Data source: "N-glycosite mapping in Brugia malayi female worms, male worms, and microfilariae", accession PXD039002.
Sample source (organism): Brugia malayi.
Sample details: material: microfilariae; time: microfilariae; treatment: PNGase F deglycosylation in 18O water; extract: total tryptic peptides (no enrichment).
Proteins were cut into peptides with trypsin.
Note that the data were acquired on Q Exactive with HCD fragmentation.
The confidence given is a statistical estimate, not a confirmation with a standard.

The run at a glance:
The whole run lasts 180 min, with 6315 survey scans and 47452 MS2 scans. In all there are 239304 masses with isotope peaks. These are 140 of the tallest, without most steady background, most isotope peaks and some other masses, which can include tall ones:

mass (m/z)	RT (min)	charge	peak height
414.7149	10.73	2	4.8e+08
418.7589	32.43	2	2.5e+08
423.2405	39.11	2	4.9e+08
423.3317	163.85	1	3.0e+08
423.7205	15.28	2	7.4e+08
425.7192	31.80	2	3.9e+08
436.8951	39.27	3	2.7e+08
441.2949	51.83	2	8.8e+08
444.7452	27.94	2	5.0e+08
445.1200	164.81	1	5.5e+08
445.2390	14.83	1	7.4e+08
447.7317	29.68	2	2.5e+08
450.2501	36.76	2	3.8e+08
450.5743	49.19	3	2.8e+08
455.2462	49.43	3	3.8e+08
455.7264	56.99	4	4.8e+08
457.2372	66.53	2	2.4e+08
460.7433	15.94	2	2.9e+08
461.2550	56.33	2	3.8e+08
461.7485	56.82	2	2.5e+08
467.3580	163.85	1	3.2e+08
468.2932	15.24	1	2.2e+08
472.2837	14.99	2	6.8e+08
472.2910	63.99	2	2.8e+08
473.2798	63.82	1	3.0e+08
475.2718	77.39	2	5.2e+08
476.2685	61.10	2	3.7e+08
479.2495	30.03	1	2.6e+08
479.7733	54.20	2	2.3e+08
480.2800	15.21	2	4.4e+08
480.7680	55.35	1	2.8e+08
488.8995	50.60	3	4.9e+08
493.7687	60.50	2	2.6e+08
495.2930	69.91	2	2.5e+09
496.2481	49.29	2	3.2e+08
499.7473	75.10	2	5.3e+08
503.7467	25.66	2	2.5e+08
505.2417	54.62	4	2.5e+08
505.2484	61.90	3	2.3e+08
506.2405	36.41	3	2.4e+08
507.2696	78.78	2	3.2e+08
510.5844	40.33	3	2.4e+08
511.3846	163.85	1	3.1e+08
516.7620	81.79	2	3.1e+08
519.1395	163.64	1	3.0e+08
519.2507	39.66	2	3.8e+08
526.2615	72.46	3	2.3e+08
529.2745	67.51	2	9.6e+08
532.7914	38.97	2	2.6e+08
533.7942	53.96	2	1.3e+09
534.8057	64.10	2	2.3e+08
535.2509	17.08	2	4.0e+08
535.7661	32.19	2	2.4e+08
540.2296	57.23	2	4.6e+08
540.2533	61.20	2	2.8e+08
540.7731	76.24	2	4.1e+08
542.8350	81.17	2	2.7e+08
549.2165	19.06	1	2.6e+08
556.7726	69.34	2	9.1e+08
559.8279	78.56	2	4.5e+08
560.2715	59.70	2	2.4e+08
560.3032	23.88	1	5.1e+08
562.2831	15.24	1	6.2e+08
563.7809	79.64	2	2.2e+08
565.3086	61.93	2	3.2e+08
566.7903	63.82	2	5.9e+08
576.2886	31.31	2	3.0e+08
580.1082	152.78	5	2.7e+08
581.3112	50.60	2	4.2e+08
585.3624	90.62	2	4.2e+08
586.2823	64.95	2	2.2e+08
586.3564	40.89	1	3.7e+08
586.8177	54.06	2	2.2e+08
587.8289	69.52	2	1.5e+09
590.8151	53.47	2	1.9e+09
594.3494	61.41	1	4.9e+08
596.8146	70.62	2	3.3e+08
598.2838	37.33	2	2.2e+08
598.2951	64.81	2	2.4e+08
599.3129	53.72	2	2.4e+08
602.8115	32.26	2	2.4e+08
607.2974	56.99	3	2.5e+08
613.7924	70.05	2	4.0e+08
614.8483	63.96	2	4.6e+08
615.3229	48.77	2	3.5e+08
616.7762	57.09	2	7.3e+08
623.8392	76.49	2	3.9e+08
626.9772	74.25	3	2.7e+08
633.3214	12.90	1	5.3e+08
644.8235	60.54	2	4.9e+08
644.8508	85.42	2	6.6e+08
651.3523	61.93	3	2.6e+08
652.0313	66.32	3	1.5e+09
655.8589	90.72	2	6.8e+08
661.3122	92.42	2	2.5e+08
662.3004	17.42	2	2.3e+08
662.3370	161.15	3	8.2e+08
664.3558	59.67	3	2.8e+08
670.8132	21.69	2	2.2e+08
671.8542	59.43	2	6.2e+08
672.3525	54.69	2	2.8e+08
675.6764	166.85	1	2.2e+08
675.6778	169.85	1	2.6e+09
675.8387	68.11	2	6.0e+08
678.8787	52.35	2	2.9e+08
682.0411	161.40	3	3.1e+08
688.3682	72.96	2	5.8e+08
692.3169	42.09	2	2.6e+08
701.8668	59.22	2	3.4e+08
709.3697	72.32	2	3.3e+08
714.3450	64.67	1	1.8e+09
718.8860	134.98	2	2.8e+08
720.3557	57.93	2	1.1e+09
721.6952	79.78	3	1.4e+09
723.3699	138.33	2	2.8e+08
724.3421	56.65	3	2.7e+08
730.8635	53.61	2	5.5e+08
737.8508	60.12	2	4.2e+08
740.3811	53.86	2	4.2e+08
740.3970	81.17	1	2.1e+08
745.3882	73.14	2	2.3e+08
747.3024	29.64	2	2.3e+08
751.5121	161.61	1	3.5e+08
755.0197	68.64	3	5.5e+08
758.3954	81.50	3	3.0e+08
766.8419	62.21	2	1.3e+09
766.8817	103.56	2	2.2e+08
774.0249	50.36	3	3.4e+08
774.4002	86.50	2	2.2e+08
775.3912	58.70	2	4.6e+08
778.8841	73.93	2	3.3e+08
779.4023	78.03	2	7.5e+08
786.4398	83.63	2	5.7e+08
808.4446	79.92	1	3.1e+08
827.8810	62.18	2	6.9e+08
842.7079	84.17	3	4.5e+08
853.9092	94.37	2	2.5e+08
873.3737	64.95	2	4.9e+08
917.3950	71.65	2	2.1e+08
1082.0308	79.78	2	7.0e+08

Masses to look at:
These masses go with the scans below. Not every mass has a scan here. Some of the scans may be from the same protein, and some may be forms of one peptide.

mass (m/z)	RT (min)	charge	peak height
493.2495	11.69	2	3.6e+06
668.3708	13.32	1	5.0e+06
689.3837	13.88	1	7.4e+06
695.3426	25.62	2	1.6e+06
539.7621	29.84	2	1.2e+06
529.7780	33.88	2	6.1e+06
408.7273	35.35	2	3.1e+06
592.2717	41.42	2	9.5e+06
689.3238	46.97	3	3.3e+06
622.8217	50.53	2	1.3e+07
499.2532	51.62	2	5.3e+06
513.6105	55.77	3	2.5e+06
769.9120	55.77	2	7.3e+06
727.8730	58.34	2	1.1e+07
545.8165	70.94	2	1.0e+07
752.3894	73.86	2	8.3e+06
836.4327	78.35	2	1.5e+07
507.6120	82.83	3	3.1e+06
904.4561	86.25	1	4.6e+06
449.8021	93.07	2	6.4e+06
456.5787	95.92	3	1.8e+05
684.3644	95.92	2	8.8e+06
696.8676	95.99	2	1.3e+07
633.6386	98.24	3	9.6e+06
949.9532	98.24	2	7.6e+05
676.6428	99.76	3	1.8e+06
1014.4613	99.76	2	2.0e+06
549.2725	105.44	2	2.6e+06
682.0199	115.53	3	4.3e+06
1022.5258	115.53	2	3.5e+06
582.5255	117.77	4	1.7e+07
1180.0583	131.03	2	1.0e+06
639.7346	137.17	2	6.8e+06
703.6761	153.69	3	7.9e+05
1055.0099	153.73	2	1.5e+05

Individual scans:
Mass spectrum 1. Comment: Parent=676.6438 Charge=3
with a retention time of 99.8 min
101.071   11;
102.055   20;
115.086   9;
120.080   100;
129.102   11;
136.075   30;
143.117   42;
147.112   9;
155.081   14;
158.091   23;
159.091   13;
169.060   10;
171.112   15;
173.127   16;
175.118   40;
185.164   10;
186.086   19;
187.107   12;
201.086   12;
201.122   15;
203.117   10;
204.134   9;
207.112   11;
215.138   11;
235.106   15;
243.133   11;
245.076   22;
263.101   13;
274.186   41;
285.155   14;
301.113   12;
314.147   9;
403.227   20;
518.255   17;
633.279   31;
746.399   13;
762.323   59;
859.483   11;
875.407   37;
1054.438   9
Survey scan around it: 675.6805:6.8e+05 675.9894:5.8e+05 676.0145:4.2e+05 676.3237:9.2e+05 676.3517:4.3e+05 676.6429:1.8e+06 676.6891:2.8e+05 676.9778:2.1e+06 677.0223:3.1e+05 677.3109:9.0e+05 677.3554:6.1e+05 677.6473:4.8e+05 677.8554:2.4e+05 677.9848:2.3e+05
Peak identities:
175.118: y1
274.186: y2
403.227: y3
518.255: y4
633.279: y5
762.323: y6
875.407: y7
171.112: b2
285.155: b3
1054.438: b10
158.091: y1-NH3
143.117: a2
186.086: int. NA
207.112: int. FS-CO
215.138: int. LE-CO
235.106: int. FS
243.133: int. LE
245.076: int. ED
263.101: int. DF
301.113: int. NAD
102.055: imm E
120.080: imm F
Peptide candidates:
- AVNADFSSFDVLEDDEVR (confidence 99%)
Source protein: BMA-GLRX-3 (bma-glrx-3, A0A0H5S9R9)

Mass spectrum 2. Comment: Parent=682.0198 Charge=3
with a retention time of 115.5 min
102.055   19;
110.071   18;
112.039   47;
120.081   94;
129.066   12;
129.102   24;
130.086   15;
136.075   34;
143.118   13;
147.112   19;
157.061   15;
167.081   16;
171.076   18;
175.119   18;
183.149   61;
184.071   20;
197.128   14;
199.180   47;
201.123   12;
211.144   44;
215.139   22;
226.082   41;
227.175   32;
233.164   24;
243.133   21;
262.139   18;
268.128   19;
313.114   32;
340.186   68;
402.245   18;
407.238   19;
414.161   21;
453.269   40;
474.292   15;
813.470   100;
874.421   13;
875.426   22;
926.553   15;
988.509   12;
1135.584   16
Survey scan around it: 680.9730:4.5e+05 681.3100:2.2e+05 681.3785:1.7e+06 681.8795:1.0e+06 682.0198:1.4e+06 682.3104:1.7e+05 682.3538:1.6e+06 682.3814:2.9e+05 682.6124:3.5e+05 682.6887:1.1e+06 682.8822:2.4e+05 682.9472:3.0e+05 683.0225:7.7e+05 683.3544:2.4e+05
Peak identities:
147.112: y1
262.139: y2
474.292: y4
813.470: y7
407.238: y7^2+
926.553: y8
129.102: y1-H2O
130.086: y1-NH3
226.082: b2-H2O
313.114: b3-H2O
414.161: b4-H2O
102.055: a1
340.186: int. PLE
453.269: int. LPLE
Peptide candidates:
- [Acetyl]-SNSTSSNPSTLLPLELVDK (confidence 90%)
Source protein: U6 snRNA-associated Sm-like protein LSm5 (bma-lsm-5.1, A0A158PWP6)

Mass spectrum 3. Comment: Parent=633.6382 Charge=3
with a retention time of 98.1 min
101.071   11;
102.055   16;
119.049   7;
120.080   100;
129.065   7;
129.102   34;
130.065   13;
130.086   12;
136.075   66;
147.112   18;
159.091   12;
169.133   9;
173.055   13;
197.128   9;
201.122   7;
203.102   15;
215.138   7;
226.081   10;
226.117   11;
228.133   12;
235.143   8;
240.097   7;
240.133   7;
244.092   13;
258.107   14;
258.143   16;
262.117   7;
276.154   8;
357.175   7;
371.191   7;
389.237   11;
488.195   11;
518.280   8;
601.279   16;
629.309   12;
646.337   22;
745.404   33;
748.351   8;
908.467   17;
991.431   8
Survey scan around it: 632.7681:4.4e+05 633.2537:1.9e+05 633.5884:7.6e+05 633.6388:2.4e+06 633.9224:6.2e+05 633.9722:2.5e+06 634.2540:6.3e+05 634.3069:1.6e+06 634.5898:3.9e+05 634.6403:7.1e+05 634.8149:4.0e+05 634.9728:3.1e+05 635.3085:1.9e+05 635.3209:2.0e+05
Peak identities:
147.112: y1
276.154: y2
389.237: y3
518.280: y4
646.337: y5
745.404: y6
908.467: y7
488.195: b4
601.279: b5
748.351: b6
991.431: b8
129.102: y1-H2O
130.086: y1-NH3
258.143: y2-H2O
629.309: y5-NH3
226.117: b2-H2O
226.081: int. NE-H2O
228.133: int. VQ
240.097: int. QE-H2O
244.092: int. NE
258.107: int. QE
262.117: int. FN
357.175: int. VQE
371.191: int. QEL
101.071: imm Q
102.055: imm E
120.080: imm F
136.075: imm Y
Peptide candidates:
- DKEDIFNEYVQELEK (confidence 99%)
Source protein: Bm7628 (Bm7628, A0A0I9R350)

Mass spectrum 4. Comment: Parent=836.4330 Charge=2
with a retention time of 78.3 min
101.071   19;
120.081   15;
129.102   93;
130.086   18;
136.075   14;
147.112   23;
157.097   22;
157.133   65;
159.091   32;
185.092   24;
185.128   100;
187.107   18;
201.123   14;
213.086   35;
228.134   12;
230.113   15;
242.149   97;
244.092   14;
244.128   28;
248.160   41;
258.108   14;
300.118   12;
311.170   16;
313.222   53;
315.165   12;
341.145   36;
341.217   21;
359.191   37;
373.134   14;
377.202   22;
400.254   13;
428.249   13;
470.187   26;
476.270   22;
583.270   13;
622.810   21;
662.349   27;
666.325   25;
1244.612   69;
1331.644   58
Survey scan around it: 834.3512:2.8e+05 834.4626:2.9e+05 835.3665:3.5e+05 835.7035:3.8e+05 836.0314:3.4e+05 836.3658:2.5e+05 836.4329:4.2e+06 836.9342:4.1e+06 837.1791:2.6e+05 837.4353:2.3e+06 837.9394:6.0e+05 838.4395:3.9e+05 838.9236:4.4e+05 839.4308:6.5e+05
Peak identities:
147.112: y1
248.160: y2
377.202: y3
476.270: y4
662.349: y5
1244.612: y10
622.810: y10^2+
1331.644: y11
666.325: y11^2+
185.128: b2
242.149: b3
341.217: b4
428.249: b5
129.102: y1-H2O
130.086: y1-NH3
359.191: y3-H2O
157.133: a2
313.222: a4
400.254: a5
157.097: int. GV
185.092: int. SP
187.107: int. VS
213.086: int. PD
228.134: int. AGV
230.113: int. QE-CO
244.092: int. DQ
244.128: int. GVS
258.108: int. QE
300.118: int. SPD
315.165: int. AGVS
341.145: int. PDQ
373.134: int. DQE
470.187: int. PDQE
583.270: int. PDQEL
101.071: imm Q
159.091: imm W
Peptide candidates:
- LAGVSPDQELWVETK (confidence 99%)
Source protein: Bm7628 (Bm7628, A0A0I9R350)

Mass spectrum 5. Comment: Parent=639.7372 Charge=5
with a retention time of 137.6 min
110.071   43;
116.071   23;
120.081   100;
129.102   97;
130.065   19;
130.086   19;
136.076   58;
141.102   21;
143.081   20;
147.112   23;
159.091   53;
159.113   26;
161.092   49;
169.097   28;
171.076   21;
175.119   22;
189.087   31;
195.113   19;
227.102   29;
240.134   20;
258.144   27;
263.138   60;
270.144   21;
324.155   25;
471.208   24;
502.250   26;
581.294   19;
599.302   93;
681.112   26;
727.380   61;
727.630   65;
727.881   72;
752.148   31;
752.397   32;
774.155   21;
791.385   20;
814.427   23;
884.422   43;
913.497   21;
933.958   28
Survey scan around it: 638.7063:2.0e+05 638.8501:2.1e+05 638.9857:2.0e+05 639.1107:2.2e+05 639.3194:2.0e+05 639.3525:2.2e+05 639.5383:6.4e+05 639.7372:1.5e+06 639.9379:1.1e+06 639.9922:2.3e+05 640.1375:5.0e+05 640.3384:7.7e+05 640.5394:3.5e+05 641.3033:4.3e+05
Peak identities:
147.112: y1
502.250: y4
599.302: y5
814.427: y7
913.497: y8
189.087: b2
129.102: y1-H2O
130.086: y1-NH3
258.144: y2-H2O
581.294: y5-H2O
171.076: b2-H2O
270.144: b3-H2O
161.092: a2
324.155: int. PPE
136.076: imm Y
159.091: imm W
Peptide candidates:
- TSVWERPPELYNRPDVDLLVSKPPEEK at M+1 (confidence 60%)
- none of these (confidence 40%)
Source protein: Bm7628 (Bm7628, A0A0I9R350), if the peptide is right

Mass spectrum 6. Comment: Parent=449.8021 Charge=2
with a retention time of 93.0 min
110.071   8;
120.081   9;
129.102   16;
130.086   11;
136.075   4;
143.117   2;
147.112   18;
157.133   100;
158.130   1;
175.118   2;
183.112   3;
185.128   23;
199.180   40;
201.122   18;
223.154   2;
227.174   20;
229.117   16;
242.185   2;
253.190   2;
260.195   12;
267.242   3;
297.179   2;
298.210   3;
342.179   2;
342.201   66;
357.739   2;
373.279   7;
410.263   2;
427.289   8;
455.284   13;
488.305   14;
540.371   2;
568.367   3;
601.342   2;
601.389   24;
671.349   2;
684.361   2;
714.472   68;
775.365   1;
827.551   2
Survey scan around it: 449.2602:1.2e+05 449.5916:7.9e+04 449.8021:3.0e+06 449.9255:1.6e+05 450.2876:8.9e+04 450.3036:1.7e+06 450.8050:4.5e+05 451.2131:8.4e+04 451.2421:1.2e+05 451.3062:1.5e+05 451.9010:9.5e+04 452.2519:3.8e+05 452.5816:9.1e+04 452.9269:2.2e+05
Peak identities:
147.112: y1
260.195: y2
373.279: y3
488.305: y4
601.389: y5
714.472: y6
357.739: y6^2+
827.551: y7
185.128: b2
298.210: b3
129.102: y1-H2O
130.086: y1-NH3
242.185: y2-H2O
157.133: a2
199.180: int. LL-CO
201.122: int. ID-CO
227.174: int. LL
229.117: int. ID
342.201: int. LID
455.284: int. LLID
Peptide candidates:
- ALLIDLIK (confidence 99%)
Source protein: Bm7628 (Bm7628, A0A0I9R350)

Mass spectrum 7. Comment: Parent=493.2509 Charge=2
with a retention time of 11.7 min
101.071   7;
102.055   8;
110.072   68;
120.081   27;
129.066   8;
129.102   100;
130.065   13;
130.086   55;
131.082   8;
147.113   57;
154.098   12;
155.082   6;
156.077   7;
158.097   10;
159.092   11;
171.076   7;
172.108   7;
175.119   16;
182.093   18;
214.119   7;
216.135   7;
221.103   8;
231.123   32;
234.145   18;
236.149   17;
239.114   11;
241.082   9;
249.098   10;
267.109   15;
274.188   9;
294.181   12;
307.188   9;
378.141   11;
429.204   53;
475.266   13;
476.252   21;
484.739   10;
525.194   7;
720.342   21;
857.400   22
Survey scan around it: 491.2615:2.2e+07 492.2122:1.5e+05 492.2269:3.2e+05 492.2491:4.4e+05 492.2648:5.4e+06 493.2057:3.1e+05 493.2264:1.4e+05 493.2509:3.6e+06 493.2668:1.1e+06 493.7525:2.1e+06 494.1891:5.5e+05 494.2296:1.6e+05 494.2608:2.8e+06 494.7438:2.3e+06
Peak identities:
147.113: y1
720.342: y6
857.400: y7
429.204: y7^2+
129.102: y1-H2O
130.086: y1-NH3
484.739: p-NH3^2+
525.194: int. HEEE
102.055: imm E
110.072: imm H
Peptide candidates:
- KHEEESVK (confidence 90%)
Source protein: Bm7628 (Bm7628, A0A0I9R350)

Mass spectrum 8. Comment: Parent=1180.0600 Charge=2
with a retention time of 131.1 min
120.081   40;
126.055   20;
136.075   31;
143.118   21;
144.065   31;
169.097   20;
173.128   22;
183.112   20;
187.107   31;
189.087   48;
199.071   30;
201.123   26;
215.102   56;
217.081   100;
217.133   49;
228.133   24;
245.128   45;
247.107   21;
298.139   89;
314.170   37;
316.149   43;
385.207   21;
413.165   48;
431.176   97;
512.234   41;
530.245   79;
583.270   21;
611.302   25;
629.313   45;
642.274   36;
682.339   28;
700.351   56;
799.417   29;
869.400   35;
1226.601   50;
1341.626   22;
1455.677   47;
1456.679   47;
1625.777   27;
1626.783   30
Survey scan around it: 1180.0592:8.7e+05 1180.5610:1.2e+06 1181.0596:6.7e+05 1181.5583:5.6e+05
Peak identities: none made
Peptide candidates: unknown

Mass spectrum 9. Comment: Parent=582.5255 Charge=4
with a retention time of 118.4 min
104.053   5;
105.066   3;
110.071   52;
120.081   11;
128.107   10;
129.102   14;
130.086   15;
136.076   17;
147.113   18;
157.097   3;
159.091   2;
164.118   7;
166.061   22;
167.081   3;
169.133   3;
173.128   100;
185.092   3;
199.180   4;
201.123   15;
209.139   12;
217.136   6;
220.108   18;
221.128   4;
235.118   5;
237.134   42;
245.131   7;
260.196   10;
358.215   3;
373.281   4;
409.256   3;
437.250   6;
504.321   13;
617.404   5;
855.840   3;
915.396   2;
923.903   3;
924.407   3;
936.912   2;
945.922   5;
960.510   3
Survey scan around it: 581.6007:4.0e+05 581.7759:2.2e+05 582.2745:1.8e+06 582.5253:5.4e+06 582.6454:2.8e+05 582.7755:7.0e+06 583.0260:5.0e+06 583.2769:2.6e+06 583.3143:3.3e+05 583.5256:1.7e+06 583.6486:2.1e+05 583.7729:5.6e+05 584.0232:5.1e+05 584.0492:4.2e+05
Peak identities: none made
Peptide candidates: not identified

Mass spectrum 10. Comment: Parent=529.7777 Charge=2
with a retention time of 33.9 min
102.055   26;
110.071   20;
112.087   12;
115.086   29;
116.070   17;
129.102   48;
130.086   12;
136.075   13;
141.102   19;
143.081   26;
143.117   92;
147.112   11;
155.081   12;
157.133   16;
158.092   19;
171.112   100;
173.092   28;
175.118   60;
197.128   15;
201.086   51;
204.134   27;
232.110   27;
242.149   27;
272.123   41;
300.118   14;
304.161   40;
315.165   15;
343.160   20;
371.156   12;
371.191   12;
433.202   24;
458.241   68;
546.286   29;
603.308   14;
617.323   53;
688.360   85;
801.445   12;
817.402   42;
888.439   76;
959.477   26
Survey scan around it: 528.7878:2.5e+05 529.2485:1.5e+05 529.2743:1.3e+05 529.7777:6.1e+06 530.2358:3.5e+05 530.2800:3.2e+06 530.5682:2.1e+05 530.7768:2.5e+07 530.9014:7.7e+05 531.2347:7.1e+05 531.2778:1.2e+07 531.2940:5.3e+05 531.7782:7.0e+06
Peak identities:
175.118: y1
304.161: y2
433.202: y3
546.286: y4
617.323: y5
688.360: y6
817.402: y7
888.439: y8
959.477: y9
171.112: b2
242.149: b3
371.191: b4
158.092: y1-NH3
143.117: a2
115.086: int. AA-CO
143.081: int. AA
173.092: int. AE-CO
201.086: int. AE
272.123: int. AAE
343.160: int. AAEA
102.055: imm E
112.087: imm R-NH3
Peptide candidates:
- VAAEAAIEER (confidence 99%)
Source protein: Bm7628 (Bm7628, A0A0I9R350)

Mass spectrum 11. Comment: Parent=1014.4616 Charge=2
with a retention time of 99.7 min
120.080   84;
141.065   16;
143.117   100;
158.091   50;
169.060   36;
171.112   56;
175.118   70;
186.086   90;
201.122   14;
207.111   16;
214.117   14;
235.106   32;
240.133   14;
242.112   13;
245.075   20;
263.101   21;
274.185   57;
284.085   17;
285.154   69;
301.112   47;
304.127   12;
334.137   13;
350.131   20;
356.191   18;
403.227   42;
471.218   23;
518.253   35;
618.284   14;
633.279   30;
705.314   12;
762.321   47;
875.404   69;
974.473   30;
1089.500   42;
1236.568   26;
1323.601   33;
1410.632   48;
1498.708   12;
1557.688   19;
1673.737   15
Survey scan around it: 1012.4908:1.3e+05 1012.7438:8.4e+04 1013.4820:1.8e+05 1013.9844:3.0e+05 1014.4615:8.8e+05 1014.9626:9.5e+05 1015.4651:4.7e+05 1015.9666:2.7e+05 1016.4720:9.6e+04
The same neutral mass as scan 1, in a different charge state and at about the same time. Shared peaks include that scan's b3, y1, y2, y3, y4, y5, y6 and y7.
Peak identities:
175.118: y1
274.185: y2
403.227: y3
518.253: y4
633.279: y5
762.321: y6
875.404: y7
974.473: y8
1089.500: y9
1236.568: y10
1323.601: y11
1410.632: y12
1557.688: y13
171.112: b2
285.154: b3
356.191: b4
471.218: b5
618.284: b6
705.314: b7
158.091: y1-NH3
143.117: a2
186.086: int. NA
207.111: int. FS-CO
214.117: int. VN
235.106: int. FS
245.075: int. ED
263.101: int. DF
301.112: int. NAD
334.137: int. ADF
350.131: int. DFS
120.080: imm F
Peptide candidates:
- AVNADFSSFDVLEDDEVR (confidence 99%)
Source protein: BMA-GLRX-3 (bma-glrx-3, A0A0H5S9R9)

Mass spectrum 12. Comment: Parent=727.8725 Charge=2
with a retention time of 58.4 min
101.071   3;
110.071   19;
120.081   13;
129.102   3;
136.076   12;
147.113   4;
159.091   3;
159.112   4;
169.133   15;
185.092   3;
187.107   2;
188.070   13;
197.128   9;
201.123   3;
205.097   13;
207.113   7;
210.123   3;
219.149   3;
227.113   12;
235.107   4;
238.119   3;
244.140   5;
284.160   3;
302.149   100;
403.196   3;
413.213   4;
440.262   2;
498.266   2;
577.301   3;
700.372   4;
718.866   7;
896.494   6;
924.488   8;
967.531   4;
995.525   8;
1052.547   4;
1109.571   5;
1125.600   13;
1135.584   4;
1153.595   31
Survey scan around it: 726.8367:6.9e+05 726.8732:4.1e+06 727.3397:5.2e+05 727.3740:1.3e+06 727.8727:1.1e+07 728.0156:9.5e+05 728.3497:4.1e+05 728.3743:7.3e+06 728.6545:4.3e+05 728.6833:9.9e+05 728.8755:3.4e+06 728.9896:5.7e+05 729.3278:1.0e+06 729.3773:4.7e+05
Peak identities:
205.097: y1
302.149: y2
403.196: y3
244.140: b2
440.262: b4
413.213: b8^2+
924.488: b9
995.525: b10
498.266: b10^2+
1052.547: b11
1153.595: b12
577.301: b12^2+
227.113: b2-NH3
1135.584: b12-H2O
896.494: a9
967.531: a10
1125.600: a12
718.866: p-H2O^2+
159.112: int. VS-CO
169.133: int. PV-CO
187.107: int. VS
197.128: int. PV
284.160: int. PVS
159.091: imm W
Peptide candidates:
- SRPVSSNPVAGTPW (confidence 99%)
Source protein: Bm7628 (Bm7628, A0A0I9R350)

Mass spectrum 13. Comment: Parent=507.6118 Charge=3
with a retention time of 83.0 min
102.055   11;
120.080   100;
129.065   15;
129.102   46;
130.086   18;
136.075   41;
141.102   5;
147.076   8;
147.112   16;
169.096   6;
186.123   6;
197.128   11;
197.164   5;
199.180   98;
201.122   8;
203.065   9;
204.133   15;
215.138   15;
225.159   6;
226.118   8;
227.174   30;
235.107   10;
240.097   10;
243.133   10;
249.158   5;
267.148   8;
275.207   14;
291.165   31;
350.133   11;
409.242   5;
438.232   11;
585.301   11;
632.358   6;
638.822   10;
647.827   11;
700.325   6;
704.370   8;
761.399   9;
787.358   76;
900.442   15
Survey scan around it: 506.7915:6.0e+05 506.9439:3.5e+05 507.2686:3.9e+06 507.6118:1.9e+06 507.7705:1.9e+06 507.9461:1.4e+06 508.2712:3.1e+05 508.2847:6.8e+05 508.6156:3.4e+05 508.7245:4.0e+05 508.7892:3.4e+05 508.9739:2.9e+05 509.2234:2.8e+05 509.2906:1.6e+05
Peak identities:
147.112: y1
275.207: y2
632.358: y5
761.399: y6
647.827: y10^2+
704.370: y11^2+
227.174: b2
129.102: y1-H2O
130.086: y1-NH3
638.822: y10-H2O^2+
199.180: a2
102.055: imm E
136.075: imm Y
Peptide candidates:
- LLEQYLEELDKK (confidence 99%)
Source protein: Bm7628 (Bm7628, A0A0I9R350)
Probable co-eluting peptide: LLSDFFSGK/2 at m/z 507.27, with y2 204.133, y3 291.165, y4 438.232, y5 585.301, y6 700.325, y7 787.358, y8 900.442

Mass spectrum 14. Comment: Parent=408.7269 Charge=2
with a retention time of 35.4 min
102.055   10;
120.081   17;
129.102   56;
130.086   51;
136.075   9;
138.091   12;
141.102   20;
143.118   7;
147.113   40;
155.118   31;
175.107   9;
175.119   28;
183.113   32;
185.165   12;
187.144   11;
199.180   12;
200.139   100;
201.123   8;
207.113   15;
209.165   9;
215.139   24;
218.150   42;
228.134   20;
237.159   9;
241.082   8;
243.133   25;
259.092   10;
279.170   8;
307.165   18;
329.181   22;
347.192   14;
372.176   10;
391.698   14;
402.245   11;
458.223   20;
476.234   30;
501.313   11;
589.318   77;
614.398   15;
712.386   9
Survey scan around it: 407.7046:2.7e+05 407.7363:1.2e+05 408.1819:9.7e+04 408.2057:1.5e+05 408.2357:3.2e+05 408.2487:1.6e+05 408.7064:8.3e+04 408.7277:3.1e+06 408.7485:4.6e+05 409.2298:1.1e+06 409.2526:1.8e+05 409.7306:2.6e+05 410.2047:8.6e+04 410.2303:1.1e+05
Peak identities:
147.113: y1
218.150: y2
347.192: y3
476.234: y4
589.318: y5
228.134: b2
129.102: y1-H2O
130.086: y1-NH3
201.123: y2-NH3
329.181: y3-H2O
458.223: y4-H2O
200.139: a2
215.139: int. LE-CO
241.082: int. EE-H2O
243.133: int. LE
259.092: int. EE
372.176: int. LEE
102.055: imm E
Peptide candidates:
- NLLEEAK (confidence 99%)
Source protein: Bm7628 (Bm7628, A0A0I9R350)

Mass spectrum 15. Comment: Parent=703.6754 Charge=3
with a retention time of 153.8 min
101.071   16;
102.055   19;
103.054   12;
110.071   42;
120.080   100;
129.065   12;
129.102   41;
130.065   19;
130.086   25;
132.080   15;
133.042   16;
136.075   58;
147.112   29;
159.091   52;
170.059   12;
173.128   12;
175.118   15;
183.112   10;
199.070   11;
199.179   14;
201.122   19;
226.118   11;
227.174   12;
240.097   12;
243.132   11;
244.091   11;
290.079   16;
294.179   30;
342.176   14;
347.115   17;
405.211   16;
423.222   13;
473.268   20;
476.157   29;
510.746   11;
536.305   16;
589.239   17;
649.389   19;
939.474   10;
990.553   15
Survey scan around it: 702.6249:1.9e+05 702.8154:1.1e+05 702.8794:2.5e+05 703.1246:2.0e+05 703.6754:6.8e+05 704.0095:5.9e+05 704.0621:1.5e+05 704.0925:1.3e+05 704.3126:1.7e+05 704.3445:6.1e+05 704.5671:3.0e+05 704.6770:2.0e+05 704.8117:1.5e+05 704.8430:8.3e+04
Peak identities:
147.112: y1
294.179: y2
423.222: y3
536.305: y4
649.389: y5
990.553: y8
347.115: b2
476.157: b3
589.239: b4
129.102: y1-H2O
130.086: y1-NH3
405.211: y3-H2O
199.179: int. LL-CO
227.174: int. LL
243.132: int. EI
290.079: int. C[Carbamidomethyl]E
342.176: int. LNN
101.071: imm Q
102.055: imm E
120.080: imm F
133.042: imm C(cam)
159.091: imm W
Peptide candidates:
- WC[Carbamidomethyl]EIC[Carbamidomethyl]EQLNNLLLEFK (confidence 99%)
Source protein: BMA-GLRX-3 (bma-glrx-3, A0A0H5S9R9)

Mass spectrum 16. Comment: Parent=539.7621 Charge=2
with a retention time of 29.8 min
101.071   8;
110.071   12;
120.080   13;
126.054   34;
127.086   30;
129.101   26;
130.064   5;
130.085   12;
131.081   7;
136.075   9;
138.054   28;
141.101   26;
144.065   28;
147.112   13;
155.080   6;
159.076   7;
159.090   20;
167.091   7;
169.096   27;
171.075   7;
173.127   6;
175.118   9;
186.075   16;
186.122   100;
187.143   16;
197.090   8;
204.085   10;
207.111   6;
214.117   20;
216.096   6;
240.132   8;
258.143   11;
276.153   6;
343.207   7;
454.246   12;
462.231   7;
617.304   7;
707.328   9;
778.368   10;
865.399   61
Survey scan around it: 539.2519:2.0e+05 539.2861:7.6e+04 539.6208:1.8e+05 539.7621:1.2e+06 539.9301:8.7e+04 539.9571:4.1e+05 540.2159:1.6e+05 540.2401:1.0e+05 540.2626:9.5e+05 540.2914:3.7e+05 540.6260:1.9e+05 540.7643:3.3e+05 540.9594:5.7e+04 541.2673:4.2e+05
Peak identities:
147.112: y1
276.153: y2
462.231: y3
707.328: y6
778.368: y7
865.399: y8
214.117: b2
129.101: y1-H2O
130.085: y1-NH3
258.143: y2-H2O
197.090: b2-NH3
186.122: a2
131.081: int. SA-CO
159.076: int. SA
216.096: int. SAG
159.090: imm W
Peptide candidates:
- NVSAGSTWEK (confidence 99%)
Source protein: Bm7628 (Bm7628, A0A0I9R350)

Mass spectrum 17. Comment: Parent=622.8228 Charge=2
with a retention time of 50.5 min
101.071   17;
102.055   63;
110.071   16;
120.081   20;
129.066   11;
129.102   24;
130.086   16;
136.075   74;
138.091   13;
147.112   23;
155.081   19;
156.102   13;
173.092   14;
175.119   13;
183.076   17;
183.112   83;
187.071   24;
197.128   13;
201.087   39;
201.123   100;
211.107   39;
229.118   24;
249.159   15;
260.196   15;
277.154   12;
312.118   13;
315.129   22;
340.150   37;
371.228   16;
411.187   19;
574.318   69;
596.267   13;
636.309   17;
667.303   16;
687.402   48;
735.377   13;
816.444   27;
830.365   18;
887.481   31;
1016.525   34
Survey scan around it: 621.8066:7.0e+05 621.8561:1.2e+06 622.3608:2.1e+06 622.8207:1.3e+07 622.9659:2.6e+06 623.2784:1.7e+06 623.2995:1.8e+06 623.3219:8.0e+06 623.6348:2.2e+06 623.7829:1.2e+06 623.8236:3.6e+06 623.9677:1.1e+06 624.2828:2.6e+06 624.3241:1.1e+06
Peak identities:
147.112: y1
260.196: y2
574.318: y5
687.402: y6
816.444: y7
887.481: y8
1016.525: y9
229.118: b2
129.102: y1-H2O
130.086: y1-NH3
371.228: y3-NH3
211.107: b2-H2O
340.150: b3-H2O
411.187: b4-H2O
102.055: a1
201.123: a2
173.092: int. EA-CO
183.076: int. EA-H2O
187.071: int. GE
201.087: int. EA
315.129: int. GEQ
101.071: imm Q
Peptide candidates:
- EVEAELGEQLK (confidence 99%)
Source protein: Bm7628 (Bm7628, A0A0I9R350)

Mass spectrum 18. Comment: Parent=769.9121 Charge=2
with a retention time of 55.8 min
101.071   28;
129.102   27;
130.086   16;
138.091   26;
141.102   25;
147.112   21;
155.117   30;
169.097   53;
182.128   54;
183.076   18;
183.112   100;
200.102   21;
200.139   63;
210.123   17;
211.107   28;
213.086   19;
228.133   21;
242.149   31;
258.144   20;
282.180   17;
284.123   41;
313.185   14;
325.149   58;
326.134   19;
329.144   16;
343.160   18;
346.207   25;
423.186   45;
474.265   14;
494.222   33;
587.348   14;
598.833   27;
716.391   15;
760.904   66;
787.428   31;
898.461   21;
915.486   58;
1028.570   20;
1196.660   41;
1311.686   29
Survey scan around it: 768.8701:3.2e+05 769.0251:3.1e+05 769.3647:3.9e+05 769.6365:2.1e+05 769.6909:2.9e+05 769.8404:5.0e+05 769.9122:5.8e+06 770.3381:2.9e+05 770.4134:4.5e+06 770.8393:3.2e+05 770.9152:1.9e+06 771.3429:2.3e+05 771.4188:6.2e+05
Peak identities:
147.112: y1
346.207: y3
474.265: y4
587.348: y5
716.391: y6
787.428: y7
915.486: y8
1028.570: y9
1196.660: y11
598.833: y11^2+
1311.686: y12
228.133: b2
343.160: b3
129.102: y1-H2O
130.086: y1-NH3
258.144: y2-NH3
898.461: y8-NH3
210.123: b2-H2O
211.107: b2-NH3
325.149: b3-H2O
326.134: b3-NH3
423.186: b4-NH3
494.222: b5-NH3
101.071: a1
200.139: a2
760.904: p-H2O^2+
141.102: int. PA-CO
169.097: int. PA
200.102: int. QA
213.086: int. DP
242.149: int. IQ
282.180: int. PAI
284.123: int. DPA
313.185: int. AIQ
329.144: int. QAE
Peptide candidates:
- QVDPAIQAELQAQK (confidence 99%)
Source protein: Bm7628 (Bm7628, A0A0I9R350)

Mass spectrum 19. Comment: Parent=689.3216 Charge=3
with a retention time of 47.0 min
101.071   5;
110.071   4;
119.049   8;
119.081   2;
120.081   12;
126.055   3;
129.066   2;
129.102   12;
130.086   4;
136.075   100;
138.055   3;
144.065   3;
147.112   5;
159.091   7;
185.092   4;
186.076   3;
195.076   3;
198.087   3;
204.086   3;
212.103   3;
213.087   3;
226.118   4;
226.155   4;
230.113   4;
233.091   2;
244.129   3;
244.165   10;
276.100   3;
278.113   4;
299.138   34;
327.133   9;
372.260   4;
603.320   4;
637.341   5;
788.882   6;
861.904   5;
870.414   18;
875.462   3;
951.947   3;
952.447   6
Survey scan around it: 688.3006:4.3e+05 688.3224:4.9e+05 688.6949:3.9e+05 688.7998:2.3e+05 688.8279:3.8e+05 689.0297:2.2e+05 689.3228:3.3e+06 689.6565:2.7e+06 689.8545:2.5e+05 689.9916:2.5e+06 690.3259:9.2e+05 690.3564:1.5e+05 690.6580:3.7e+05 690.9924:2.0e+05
Peak identities:
147.112: y1
244.165: y2
372.260: y3
875.462: y7
788.882: y13^2+
870.414: y14^2+
951.947: y15^2+
327.133: b2
129.102: y1-H2O
130.086: y1-NH3
226.155: y2-H2O
861.904: y14-NH3^2+
299.138: a2
212.103: int. TQ-H2O
230.113: int. TQ
244.129: int. DK
278.113: int. YN
101.071: imm Q
136.075: imm Y
159.091: imm W
952.447: y15^2+ isotope
Peptide candidates:
- YYYNTQTQETTWDKPK (confidence 90%)
Source protein: Bm7628 (Bm7628, A0A0I9R350)

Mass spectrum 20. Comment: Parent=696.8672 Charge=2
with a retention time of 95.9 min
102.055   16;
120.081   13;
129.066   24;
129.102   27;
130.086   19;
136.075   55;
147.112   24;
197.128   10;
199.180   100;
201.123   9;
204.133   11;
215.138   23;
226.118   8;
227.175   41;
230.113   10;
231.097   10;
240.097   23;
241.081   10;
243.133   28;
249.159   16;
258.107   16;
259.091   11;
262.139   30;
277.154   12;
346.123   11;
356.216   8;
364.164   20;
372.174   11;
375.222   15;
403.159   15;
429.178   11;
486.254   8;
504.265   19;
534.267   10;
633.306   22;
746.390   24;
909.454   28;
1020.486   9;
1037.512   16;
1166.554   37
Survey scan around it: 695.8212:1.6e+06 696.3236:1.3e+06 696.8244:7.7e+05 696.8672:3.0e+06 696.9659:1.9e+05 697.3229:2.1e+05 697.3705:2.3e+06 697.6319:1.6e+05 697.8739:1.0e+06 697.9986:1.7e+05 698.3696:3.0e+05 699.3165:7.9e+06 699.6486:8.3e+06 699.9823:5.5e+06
Relative to scan 13, the neutral mass is about 128.09 Da lighter. Shared peaks include that scan's b2 and y1. Shifted by that mass: scan 13's y5 to 504.265 (y4 here), y6 to 633.306 (y5 here).
Peak identities:
147.112: y1
262.139: y2
375.222: y3
504.265: y4
633.306: y5
746.390: y6
909.454: y7
1037.512: y8
1166.554: y9
227.175: b2
356.216: b3
129.102: y1-H2O
130.086: y1-NH3
486.254: y4-H2O
1020.486: y8-NH3
199.180: a2
215.138: int. LE-CO
230.113: int. EQ-CO
231.097: int. EE-CO
240.097: int. EQ-H2O
241.081: int. EE-H2O
243.133: int. LE
249.159: int. YL-CO
258.107: int. EQ
259.091: int. EE
277.154: int. YL
372.174: int. LEE
102.055: imm E
136.075: imm Y
Peptide candidates:
- LLEQYLEELDK (confidence 99%)
Source protein: Bm7628 (Bm7628, A0A0I9R350)

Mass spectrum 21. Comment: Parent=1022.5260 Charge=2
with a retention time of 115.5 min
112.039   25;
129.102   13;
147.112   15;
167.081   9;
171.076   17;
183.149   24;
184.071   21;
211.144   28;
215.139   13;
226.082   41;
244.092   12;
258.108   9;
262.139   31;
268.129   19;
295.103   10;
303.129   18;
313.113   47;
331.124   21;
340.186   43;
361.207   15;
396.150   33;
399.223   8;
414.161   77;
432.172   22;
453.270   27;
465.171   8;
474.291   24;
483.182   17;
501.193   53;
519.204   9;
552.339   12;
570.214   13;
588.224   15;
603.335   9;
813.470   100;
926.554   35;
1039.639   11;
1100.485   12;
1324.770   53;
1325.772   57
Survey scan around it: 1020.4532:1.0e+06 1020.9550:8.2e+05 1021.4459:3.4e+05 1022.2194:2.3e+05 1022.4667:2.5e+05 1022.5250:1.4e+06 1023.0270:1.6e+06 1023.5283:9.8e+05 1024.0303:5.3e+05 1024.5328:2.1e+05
Same neutral mass as scan 2, in a different charge state and at about the same time. The peaks in common include that scan's y1, y2, y4, y7 and y8.
Peak identities:
147.112: y1
262.139: y2
361.207: y3
474.291: y4
603.335: y5
813.470: y7
926.554: y8
1039.639: y9
1324.770: y12
244.092: b2
331.124: b3
432.172: b4
519.204: b5
129.102: y1-H2O
226.082: b2-H2O
313.113: b3-H2O
414.161: b4-H2O
501.193: b5-H2O
588.224: b6-H2O
1100.485: b11-H2O
303.129: a3
183.149: int. LP-CO
211.144: int. LP
215.139: int. TL
340.186: int. PLE
399.223: int. PSTL
453.270: int. LPLE
552.339: int. PLELV
1325.772: y12 isotope
Peptide candidates:
- [Acetyl]-SNSTSSNPSTLLPLELVDK (confidence 99%)
Source protein: U6 snRNA-associated Sm-like protein LSm5 (bma-lsm-5.1, A0A158PWP6)

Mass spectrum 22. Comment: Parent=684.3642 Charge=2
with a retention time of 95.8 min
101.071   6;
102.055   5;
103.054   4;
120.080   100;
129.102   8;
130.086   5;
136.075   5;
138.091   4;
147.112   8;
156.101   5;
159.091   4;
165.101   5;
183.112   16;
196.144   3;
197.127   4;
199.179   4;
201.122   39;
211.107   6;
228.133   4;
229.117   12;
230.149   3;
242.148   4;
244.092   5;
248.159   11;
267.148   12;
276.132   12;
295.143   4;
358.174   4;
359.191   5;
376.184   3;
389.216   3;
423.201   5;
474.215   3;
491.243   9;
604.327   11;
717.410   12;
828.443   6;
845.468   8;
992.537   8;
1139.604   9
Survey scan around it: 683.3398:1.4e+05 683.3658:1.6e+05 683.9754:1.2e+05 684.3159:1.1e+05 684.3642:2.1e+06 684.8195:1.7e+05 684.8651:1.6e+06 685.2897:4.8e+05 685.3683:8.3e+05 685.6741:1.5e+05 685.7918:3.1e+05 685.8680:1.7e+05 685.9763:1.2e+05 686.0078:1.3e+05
Peak identities:
147.112: y1
248.159: y2
491.243: y4
604.327: y5
717.410: y6
845.468: y7
992.537: y8
1139.604: y9
229.117: b2
376.184: b3
129.102: y1-H2O
130.086: y1-NH3
230.149: y2-H2O
359.191: y3-H2O
474.215: y4-NH3
828.443: y7-NH3
211.107: b2-H2O
358.174: b3-H2O
102.055: a1
201.122: a2
228.133: int. LN
242.148: int. QL
244.092: int. NE
267.148: int. FF-CO
276.132: int. FQ
295.143: int. FF
389.216: int. FQL
423.201: int. FFQ
101.071: imm Q
120.080: imm F
Peptide candidates:
- EVFFQLLNETK (confidence 99%)
Source protein: Bm7628 (Bm7628, A0A0I9R350)

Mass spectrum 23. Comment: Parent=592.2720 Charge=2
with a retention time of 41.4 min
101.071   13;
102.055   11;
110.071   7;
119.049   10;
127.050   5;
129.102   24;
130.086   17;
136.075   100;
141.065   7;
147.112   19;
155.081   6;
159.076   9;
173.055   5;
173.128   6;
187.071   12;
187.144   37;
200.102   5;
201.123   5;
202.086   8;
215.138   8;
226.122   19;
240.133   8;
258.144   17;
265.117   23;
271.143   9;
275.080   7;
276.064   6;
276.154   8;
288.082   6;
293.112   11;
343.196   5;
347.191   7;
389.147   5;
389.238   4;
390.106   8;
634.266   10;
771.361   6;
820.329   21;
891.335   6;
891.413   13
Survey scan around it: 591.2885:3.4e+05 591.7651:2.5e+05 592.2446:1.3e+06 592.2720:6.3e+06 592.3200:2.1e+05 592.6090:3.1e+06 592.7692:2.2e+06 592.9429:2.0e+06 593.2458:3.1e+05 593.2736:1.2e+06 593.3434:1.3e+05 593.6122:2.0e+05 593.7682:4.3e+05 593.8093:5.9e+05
Peak identities:
147.112: y1
276.154: y2
389.238: y3
891.413: y7
293.112: b2
129.102: y1-H2O
130.086: y1-NH3
258.144: y2-H2O
389.147: b3-H2O
265.117: a2
275.080: int. NC[Carbamidomethyl]
276.064: int. C[Carbamidomethyl]D
390.106: int. NC[Carbamidomethyl]D
102.055: imm E
136.075: imm Y
Peptide candidates:
- YENC[Carbamidomethyl]DLLEK (confidence 90%)
Source protein: Bm7628 (Bm7628, A0A0I9R350)

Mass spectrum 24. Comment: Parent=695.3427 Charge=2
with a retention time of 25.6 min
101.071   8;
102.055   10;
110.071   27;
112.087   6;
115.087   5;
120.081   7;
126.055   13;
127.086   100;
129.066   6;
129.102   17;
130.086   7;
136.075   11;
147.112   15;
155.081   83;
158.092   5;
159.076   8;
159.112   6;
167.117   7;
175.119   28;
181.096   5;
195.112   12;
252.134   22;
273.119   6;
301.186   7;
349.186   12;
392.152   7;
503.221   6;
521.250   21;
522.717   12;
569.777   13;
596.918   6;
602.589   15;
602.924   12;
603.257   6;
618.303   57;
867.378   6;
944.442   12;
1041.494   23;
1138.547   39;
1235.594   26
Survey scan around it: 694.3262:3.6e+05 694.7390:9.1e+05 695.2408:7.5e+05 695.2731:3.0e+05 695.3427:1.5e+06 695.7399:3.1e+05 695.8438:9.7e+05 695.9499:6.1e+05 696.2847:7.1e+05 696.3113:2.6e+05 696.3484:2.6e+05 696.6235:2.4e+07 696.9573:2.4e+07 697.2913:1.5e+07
Peak identities:
175.119: y1
944.442: y8
1041.494: y9
521.250: y9^2+
1138.547: y10
569.777: y10^2+
1235.594: y11
618.303: y11^2+
155.081: b2
252.134: b3
349.186: b4
158.092: y1-NH3
273.119: y2-NH3
127.086: a2
167.117: int. PP-CO
195.112: int. PP
101.071: imm Q
102.055: imm E
112.087: imm R-NH3
Peptide candidates:
- GPPPPPTQQEADR (confidence 90%)
Source protein: Bm7628 (Bm7628, A0A0I9R350)

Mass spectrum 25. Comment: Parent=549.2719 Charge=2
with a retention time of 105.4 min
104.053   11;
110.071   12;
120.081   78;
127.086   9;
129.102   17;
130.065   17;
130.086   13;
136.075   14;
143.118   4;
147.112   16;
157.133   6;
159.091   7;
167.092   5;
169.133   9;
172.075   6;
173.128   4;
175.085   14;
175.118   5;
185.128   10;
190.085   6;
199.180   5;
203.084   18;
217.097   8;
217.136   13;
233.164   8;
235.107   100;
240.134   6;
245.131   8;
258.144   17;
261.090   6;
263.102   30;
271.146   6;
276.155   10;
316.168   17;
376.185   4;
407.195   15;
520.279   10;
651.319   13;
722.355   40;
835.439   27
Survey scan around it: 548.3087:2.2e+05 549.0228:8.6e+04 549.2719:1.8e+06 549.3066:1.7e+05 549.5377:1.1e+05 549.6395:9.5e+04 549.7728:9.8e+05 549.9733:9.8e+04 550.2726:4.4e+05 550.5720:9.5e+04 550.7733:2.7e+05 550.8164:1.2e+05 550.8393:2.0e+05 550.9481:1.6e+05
Peak identities:
147.112: y1
276.155: y2
407.195: y3
520.279: y4
651.319: y5
722.355: y6
835.439: y7
263.102: b2
376.185: b3
129.102: y1-H2O
130.086: y1-NH3
258.144: y2-H2O
235.107: a2
157.133: int. IA-CO
185.128: int. IA
203.084: int. AM
217.136: int. ML-CO
245.131: int. ML
261.090: int. ME
316.168: int. IAM
104.053: imm M
120.081: imm F
Peptide candidates:
- DFIAMLMEK (confidence 99%)
Source protein: Bm7628 (Bm7628, A0A0I9R350)

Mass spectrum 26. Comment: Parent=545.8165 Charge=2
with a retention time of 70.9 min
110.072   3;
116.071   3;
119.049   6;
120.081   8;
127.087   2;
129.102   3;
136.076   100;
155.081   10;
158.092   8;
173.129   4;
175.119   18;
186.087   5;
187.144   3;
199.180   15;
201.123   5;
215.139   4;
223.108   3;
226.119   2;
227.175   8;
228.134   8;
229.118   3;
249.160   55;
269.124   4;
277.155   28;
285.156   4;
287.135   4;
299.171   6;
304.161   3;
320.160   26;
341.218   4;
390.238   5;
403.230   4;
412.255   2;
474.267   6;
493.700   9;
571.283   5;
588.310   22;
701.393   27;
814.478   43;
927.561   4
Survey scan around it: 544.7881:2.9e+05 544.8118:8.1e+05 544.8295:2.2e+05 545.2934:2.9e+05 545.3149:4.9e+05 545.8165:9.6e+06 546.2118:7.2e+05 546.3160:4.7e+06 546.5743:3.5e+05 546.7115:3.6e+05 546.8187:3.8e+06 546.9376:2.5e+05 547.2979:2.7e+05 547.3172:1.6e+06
Peak identities:
175.119: y1
304.161: y2
403.230: y3
474.267: y4
588.310: y5
701.393: y6
814.478: y7
927.561: y8
277.155: b2
390.238: b3
158.092: y1-NH3
287.135: y2-NH3
571.283: y5-NH3
249.160: a2
186.087: int. NA
199.180: int. LL-CO
201.123: int. VE-CO
227.175: int. LL
228.134: int. LN
229.118: int. VE
285.156: int. NAV
299.171: int. LNA
341.218: int. LLN
412.255: int. LLNA
136.076: imm Y
Peptide candidates:
- YLLLNAVER (confidence 99%)
Source protein: Bm7628 (Bm7628, A0A0I9R350)

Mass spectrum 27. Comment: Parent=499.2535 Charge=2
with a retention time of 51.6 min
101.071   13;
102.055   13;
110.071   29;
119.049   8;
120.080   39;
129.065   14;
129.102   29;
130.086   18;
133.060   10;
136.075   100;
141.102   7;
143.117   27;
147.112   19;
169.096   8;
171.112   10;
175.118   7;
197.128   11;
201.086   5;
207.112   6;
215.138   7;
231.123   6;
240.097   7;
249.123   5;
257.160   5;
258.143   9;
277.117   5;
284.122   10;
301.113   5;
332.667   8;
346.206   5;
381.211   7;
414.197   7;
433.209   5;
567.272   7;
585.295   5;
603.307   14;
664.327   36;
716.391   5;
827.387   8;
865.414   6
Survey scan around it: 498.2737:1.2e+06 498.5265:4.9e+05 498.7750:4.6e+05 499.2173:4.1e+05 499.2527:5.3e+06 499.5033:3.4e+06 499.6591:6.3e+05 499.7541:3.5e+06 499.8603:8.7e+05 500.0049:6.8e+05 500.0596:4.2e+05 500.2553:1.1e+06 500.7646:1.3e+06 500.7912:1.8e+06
Peak identities:
147.112: y1
381.211: y3
567.272: y5
664.327: y6
332.667: y6^2+
827.387: y7
414.197: y7^2+
171.112: b2
129.102: y1-H2O
130.086: y1-NH3
143.117: a2
141.102: int. PA-CO
169.096: int. PA
284.122: int. PAD
120.080: imm F
136.075: imm Y
Peptide candidates:
- GLYPADSFK (confidence 99%)
Source protein: Mitotic spindle assembly checkpoint protein MAD2A (bma-mdf-2, A0A0K0J022)

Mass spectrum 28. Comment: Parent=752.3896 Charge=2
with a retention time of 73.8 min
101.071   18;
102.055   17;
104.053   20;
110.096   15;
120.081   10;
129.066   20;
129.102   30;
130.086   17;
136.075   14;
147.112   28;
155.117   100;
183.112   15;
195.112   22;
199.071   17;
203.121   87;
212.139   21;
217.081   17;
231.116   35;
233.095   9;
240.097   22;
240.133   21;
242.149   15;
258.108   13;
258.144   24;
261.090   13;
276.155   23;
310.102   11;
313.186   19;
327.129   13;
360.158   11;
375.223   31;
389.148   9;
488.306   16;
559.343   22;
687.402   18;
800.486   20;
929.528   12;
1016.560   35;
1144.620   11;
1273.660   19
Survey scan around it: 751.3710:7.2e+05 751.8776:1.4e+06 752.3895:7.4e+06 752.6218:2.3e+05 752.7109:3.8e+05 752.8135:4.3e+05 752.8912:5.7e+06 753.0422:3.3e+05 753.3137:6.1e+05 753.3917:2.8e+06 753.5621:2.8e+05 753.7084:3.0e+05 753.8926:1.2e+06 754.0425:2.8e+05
Peak identities:
147.112: y1
276.155: y2
375.223: y3
488.306: y4
559.343: y5
687.402: y6
800.486: y7
929.528: y8
1016.560: y9
1144.620: y10
1273.660: y11
231.116: b2
360.158: b3
129.102: y1-H2O
130.086: y1-NH3
258.144: y2-H2O
203.121: a2
199.071: int. SE-H2O
217.081: int. SE
233.095: int. ME-CO
240.097: int. EQ-H2O
242.149: int. LQ
258.108: int. EQ
261.090: int. ME
313.186: int. LQA
389.148: int. MEQ
101.071: imm Q
102.055: imm E
104.053: imm M
Peptide candidates:
- VMEQSELQALVEK (confidence 99%)
Source protein: Bm7628 (Bm7628, A0A0I9R350)

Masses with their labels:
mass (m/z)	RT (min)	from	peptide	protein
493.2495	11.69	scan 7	KHEEESVK	Bm7628 (A0A0I9R350)
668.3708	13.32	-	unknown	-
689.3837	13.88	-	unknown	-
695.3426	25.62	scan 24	GPPPPPTQQEADR	Bm7628 (A0A0I9R350)
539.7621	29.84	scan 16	NVSAGSTWEK	Bm7628 (A0A0I9R350)
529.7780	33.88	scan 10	VAAEAAIEER	Bm7628 (A0A0I9R350)
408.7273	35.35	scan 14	NLLEEAK	Bm7628 (A0A0I9R350)
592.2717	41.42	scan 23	YENC[Carbamidomethyl]DLLEK	Bm7628 (A0A0I9R350)
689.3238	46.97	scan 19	YYYNTQTQETTWDKPK	Bm7628 (A0A0I9R350)
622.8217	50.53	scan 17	EVEAELGEQLK	Bm7628 (A0A0I9R350)
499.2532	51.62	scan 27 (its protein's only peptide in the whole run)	GLYPADSFK	bma-mdf-2 (rests on one peptide)
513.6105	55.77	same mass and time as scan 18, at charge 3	QVDPAIQAELQAQK	Bm7628 (A0A0I9R350)
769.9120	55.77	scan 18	QVDPAIQAELQAQK	Bm7628 (A0A0I9R350)
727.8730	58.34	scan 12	SRPVSSNPVAGTPW	Bm7628 (A0A0I9R350)
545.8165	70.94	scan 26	YLLLNAVER	Bm7628 (A0A0I9R350)
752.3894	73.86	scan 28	VMEQSELQALVEK	Bm7628 (A0A0I9R350)
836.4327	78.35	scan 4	LAGVSPDQELWVETK	Bm7628 (A0A0I9R350)
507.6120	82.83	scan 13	LLEQYLEELDKK	Bm7628 (A0A0I9R350)
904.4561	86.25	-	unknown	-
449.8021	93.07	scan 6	ALLIDLIK	Bm7628 (A0A0I9R350)
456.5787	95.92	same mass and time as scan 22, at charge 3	EVFFQLLNETK	Bm7628 (A0A0I9R350)
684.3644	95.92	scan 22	EVFFQLLNETK	Bm7628 (A0A0I9R350)
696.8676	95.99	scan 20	LLEQYLEELDK	Bm7628 (A0A0I9R350)
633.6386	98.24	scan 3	DKEDIFNEYVQELEK	Bm7628 (A0A0I9R350)
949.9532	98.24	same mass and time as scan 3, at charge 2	DKEDIFNEYVQELEK	Bm7628 (A0A0I9R350)
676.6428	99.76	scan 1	AVNADFSSFDVLEDDEVR	bma-glrx-3
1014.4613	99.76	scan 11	AVNADFSSFDVLEDDEVR	bma-glrx-3
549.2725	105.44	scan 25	DFIAMLMEK	Bm7628 (A0A0I9R350)
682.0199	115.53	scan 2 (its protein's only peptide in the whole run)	[Acetyl]-SNSTSSNPSTLLPLELVDK	bma-lsm-5.1 (rests on one peptide)
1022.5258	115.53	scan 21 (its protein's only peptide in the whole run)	[Acetyl]-SNSTSSNPSTLLPLELVDK	bma-lsm-5.1 (rests on one peptide)
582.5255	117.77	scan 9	unknown	-
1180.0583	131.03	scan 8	unknown	-
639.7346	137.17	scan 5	TSVWERPPELYNRPDVDLLVSKPPEEK at M+1 (uncertain)	Bm7628 (A0A0I9R350), if the peptide is right
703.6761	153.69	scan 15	WC[Carbamidomethyl]EIC[Carbamidomethyl]EQLNNLLLEFK	bma-glrx-3
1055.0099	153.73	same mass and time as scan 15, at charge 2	WC[Carbamidomethyl]EIC[Carbamidomethyl]EQLNNLLLEFK	bma-glrx-3

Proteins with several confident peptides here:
- Scans 1, 11 and 15: 2 peptides of BMA-GLRX-3 (bma-glrx-3, A0A0H5S9R9). These scans cover residues 153-168 and 285-302 of its 449 residues.
- Scans 3, 4, 6, 7, 10, 12, 13, 14, 16, 17, 18, 19, 20, 22, 23, 24, 25, 26 and 28: 19 peptides of Bm7628 (Bm7628, A0A0I9R350). These scans cover residues 313-327, 353-365, 477-492, 547-554, 567-580, 698-711, 733-742, 753-761, 793-799, 827-841, 857-865, 924-933, 936-946, 966-973, 992-1000, 1020-1030 and 1131-1155 of its 1158 residues. Scan 5 may belong here too.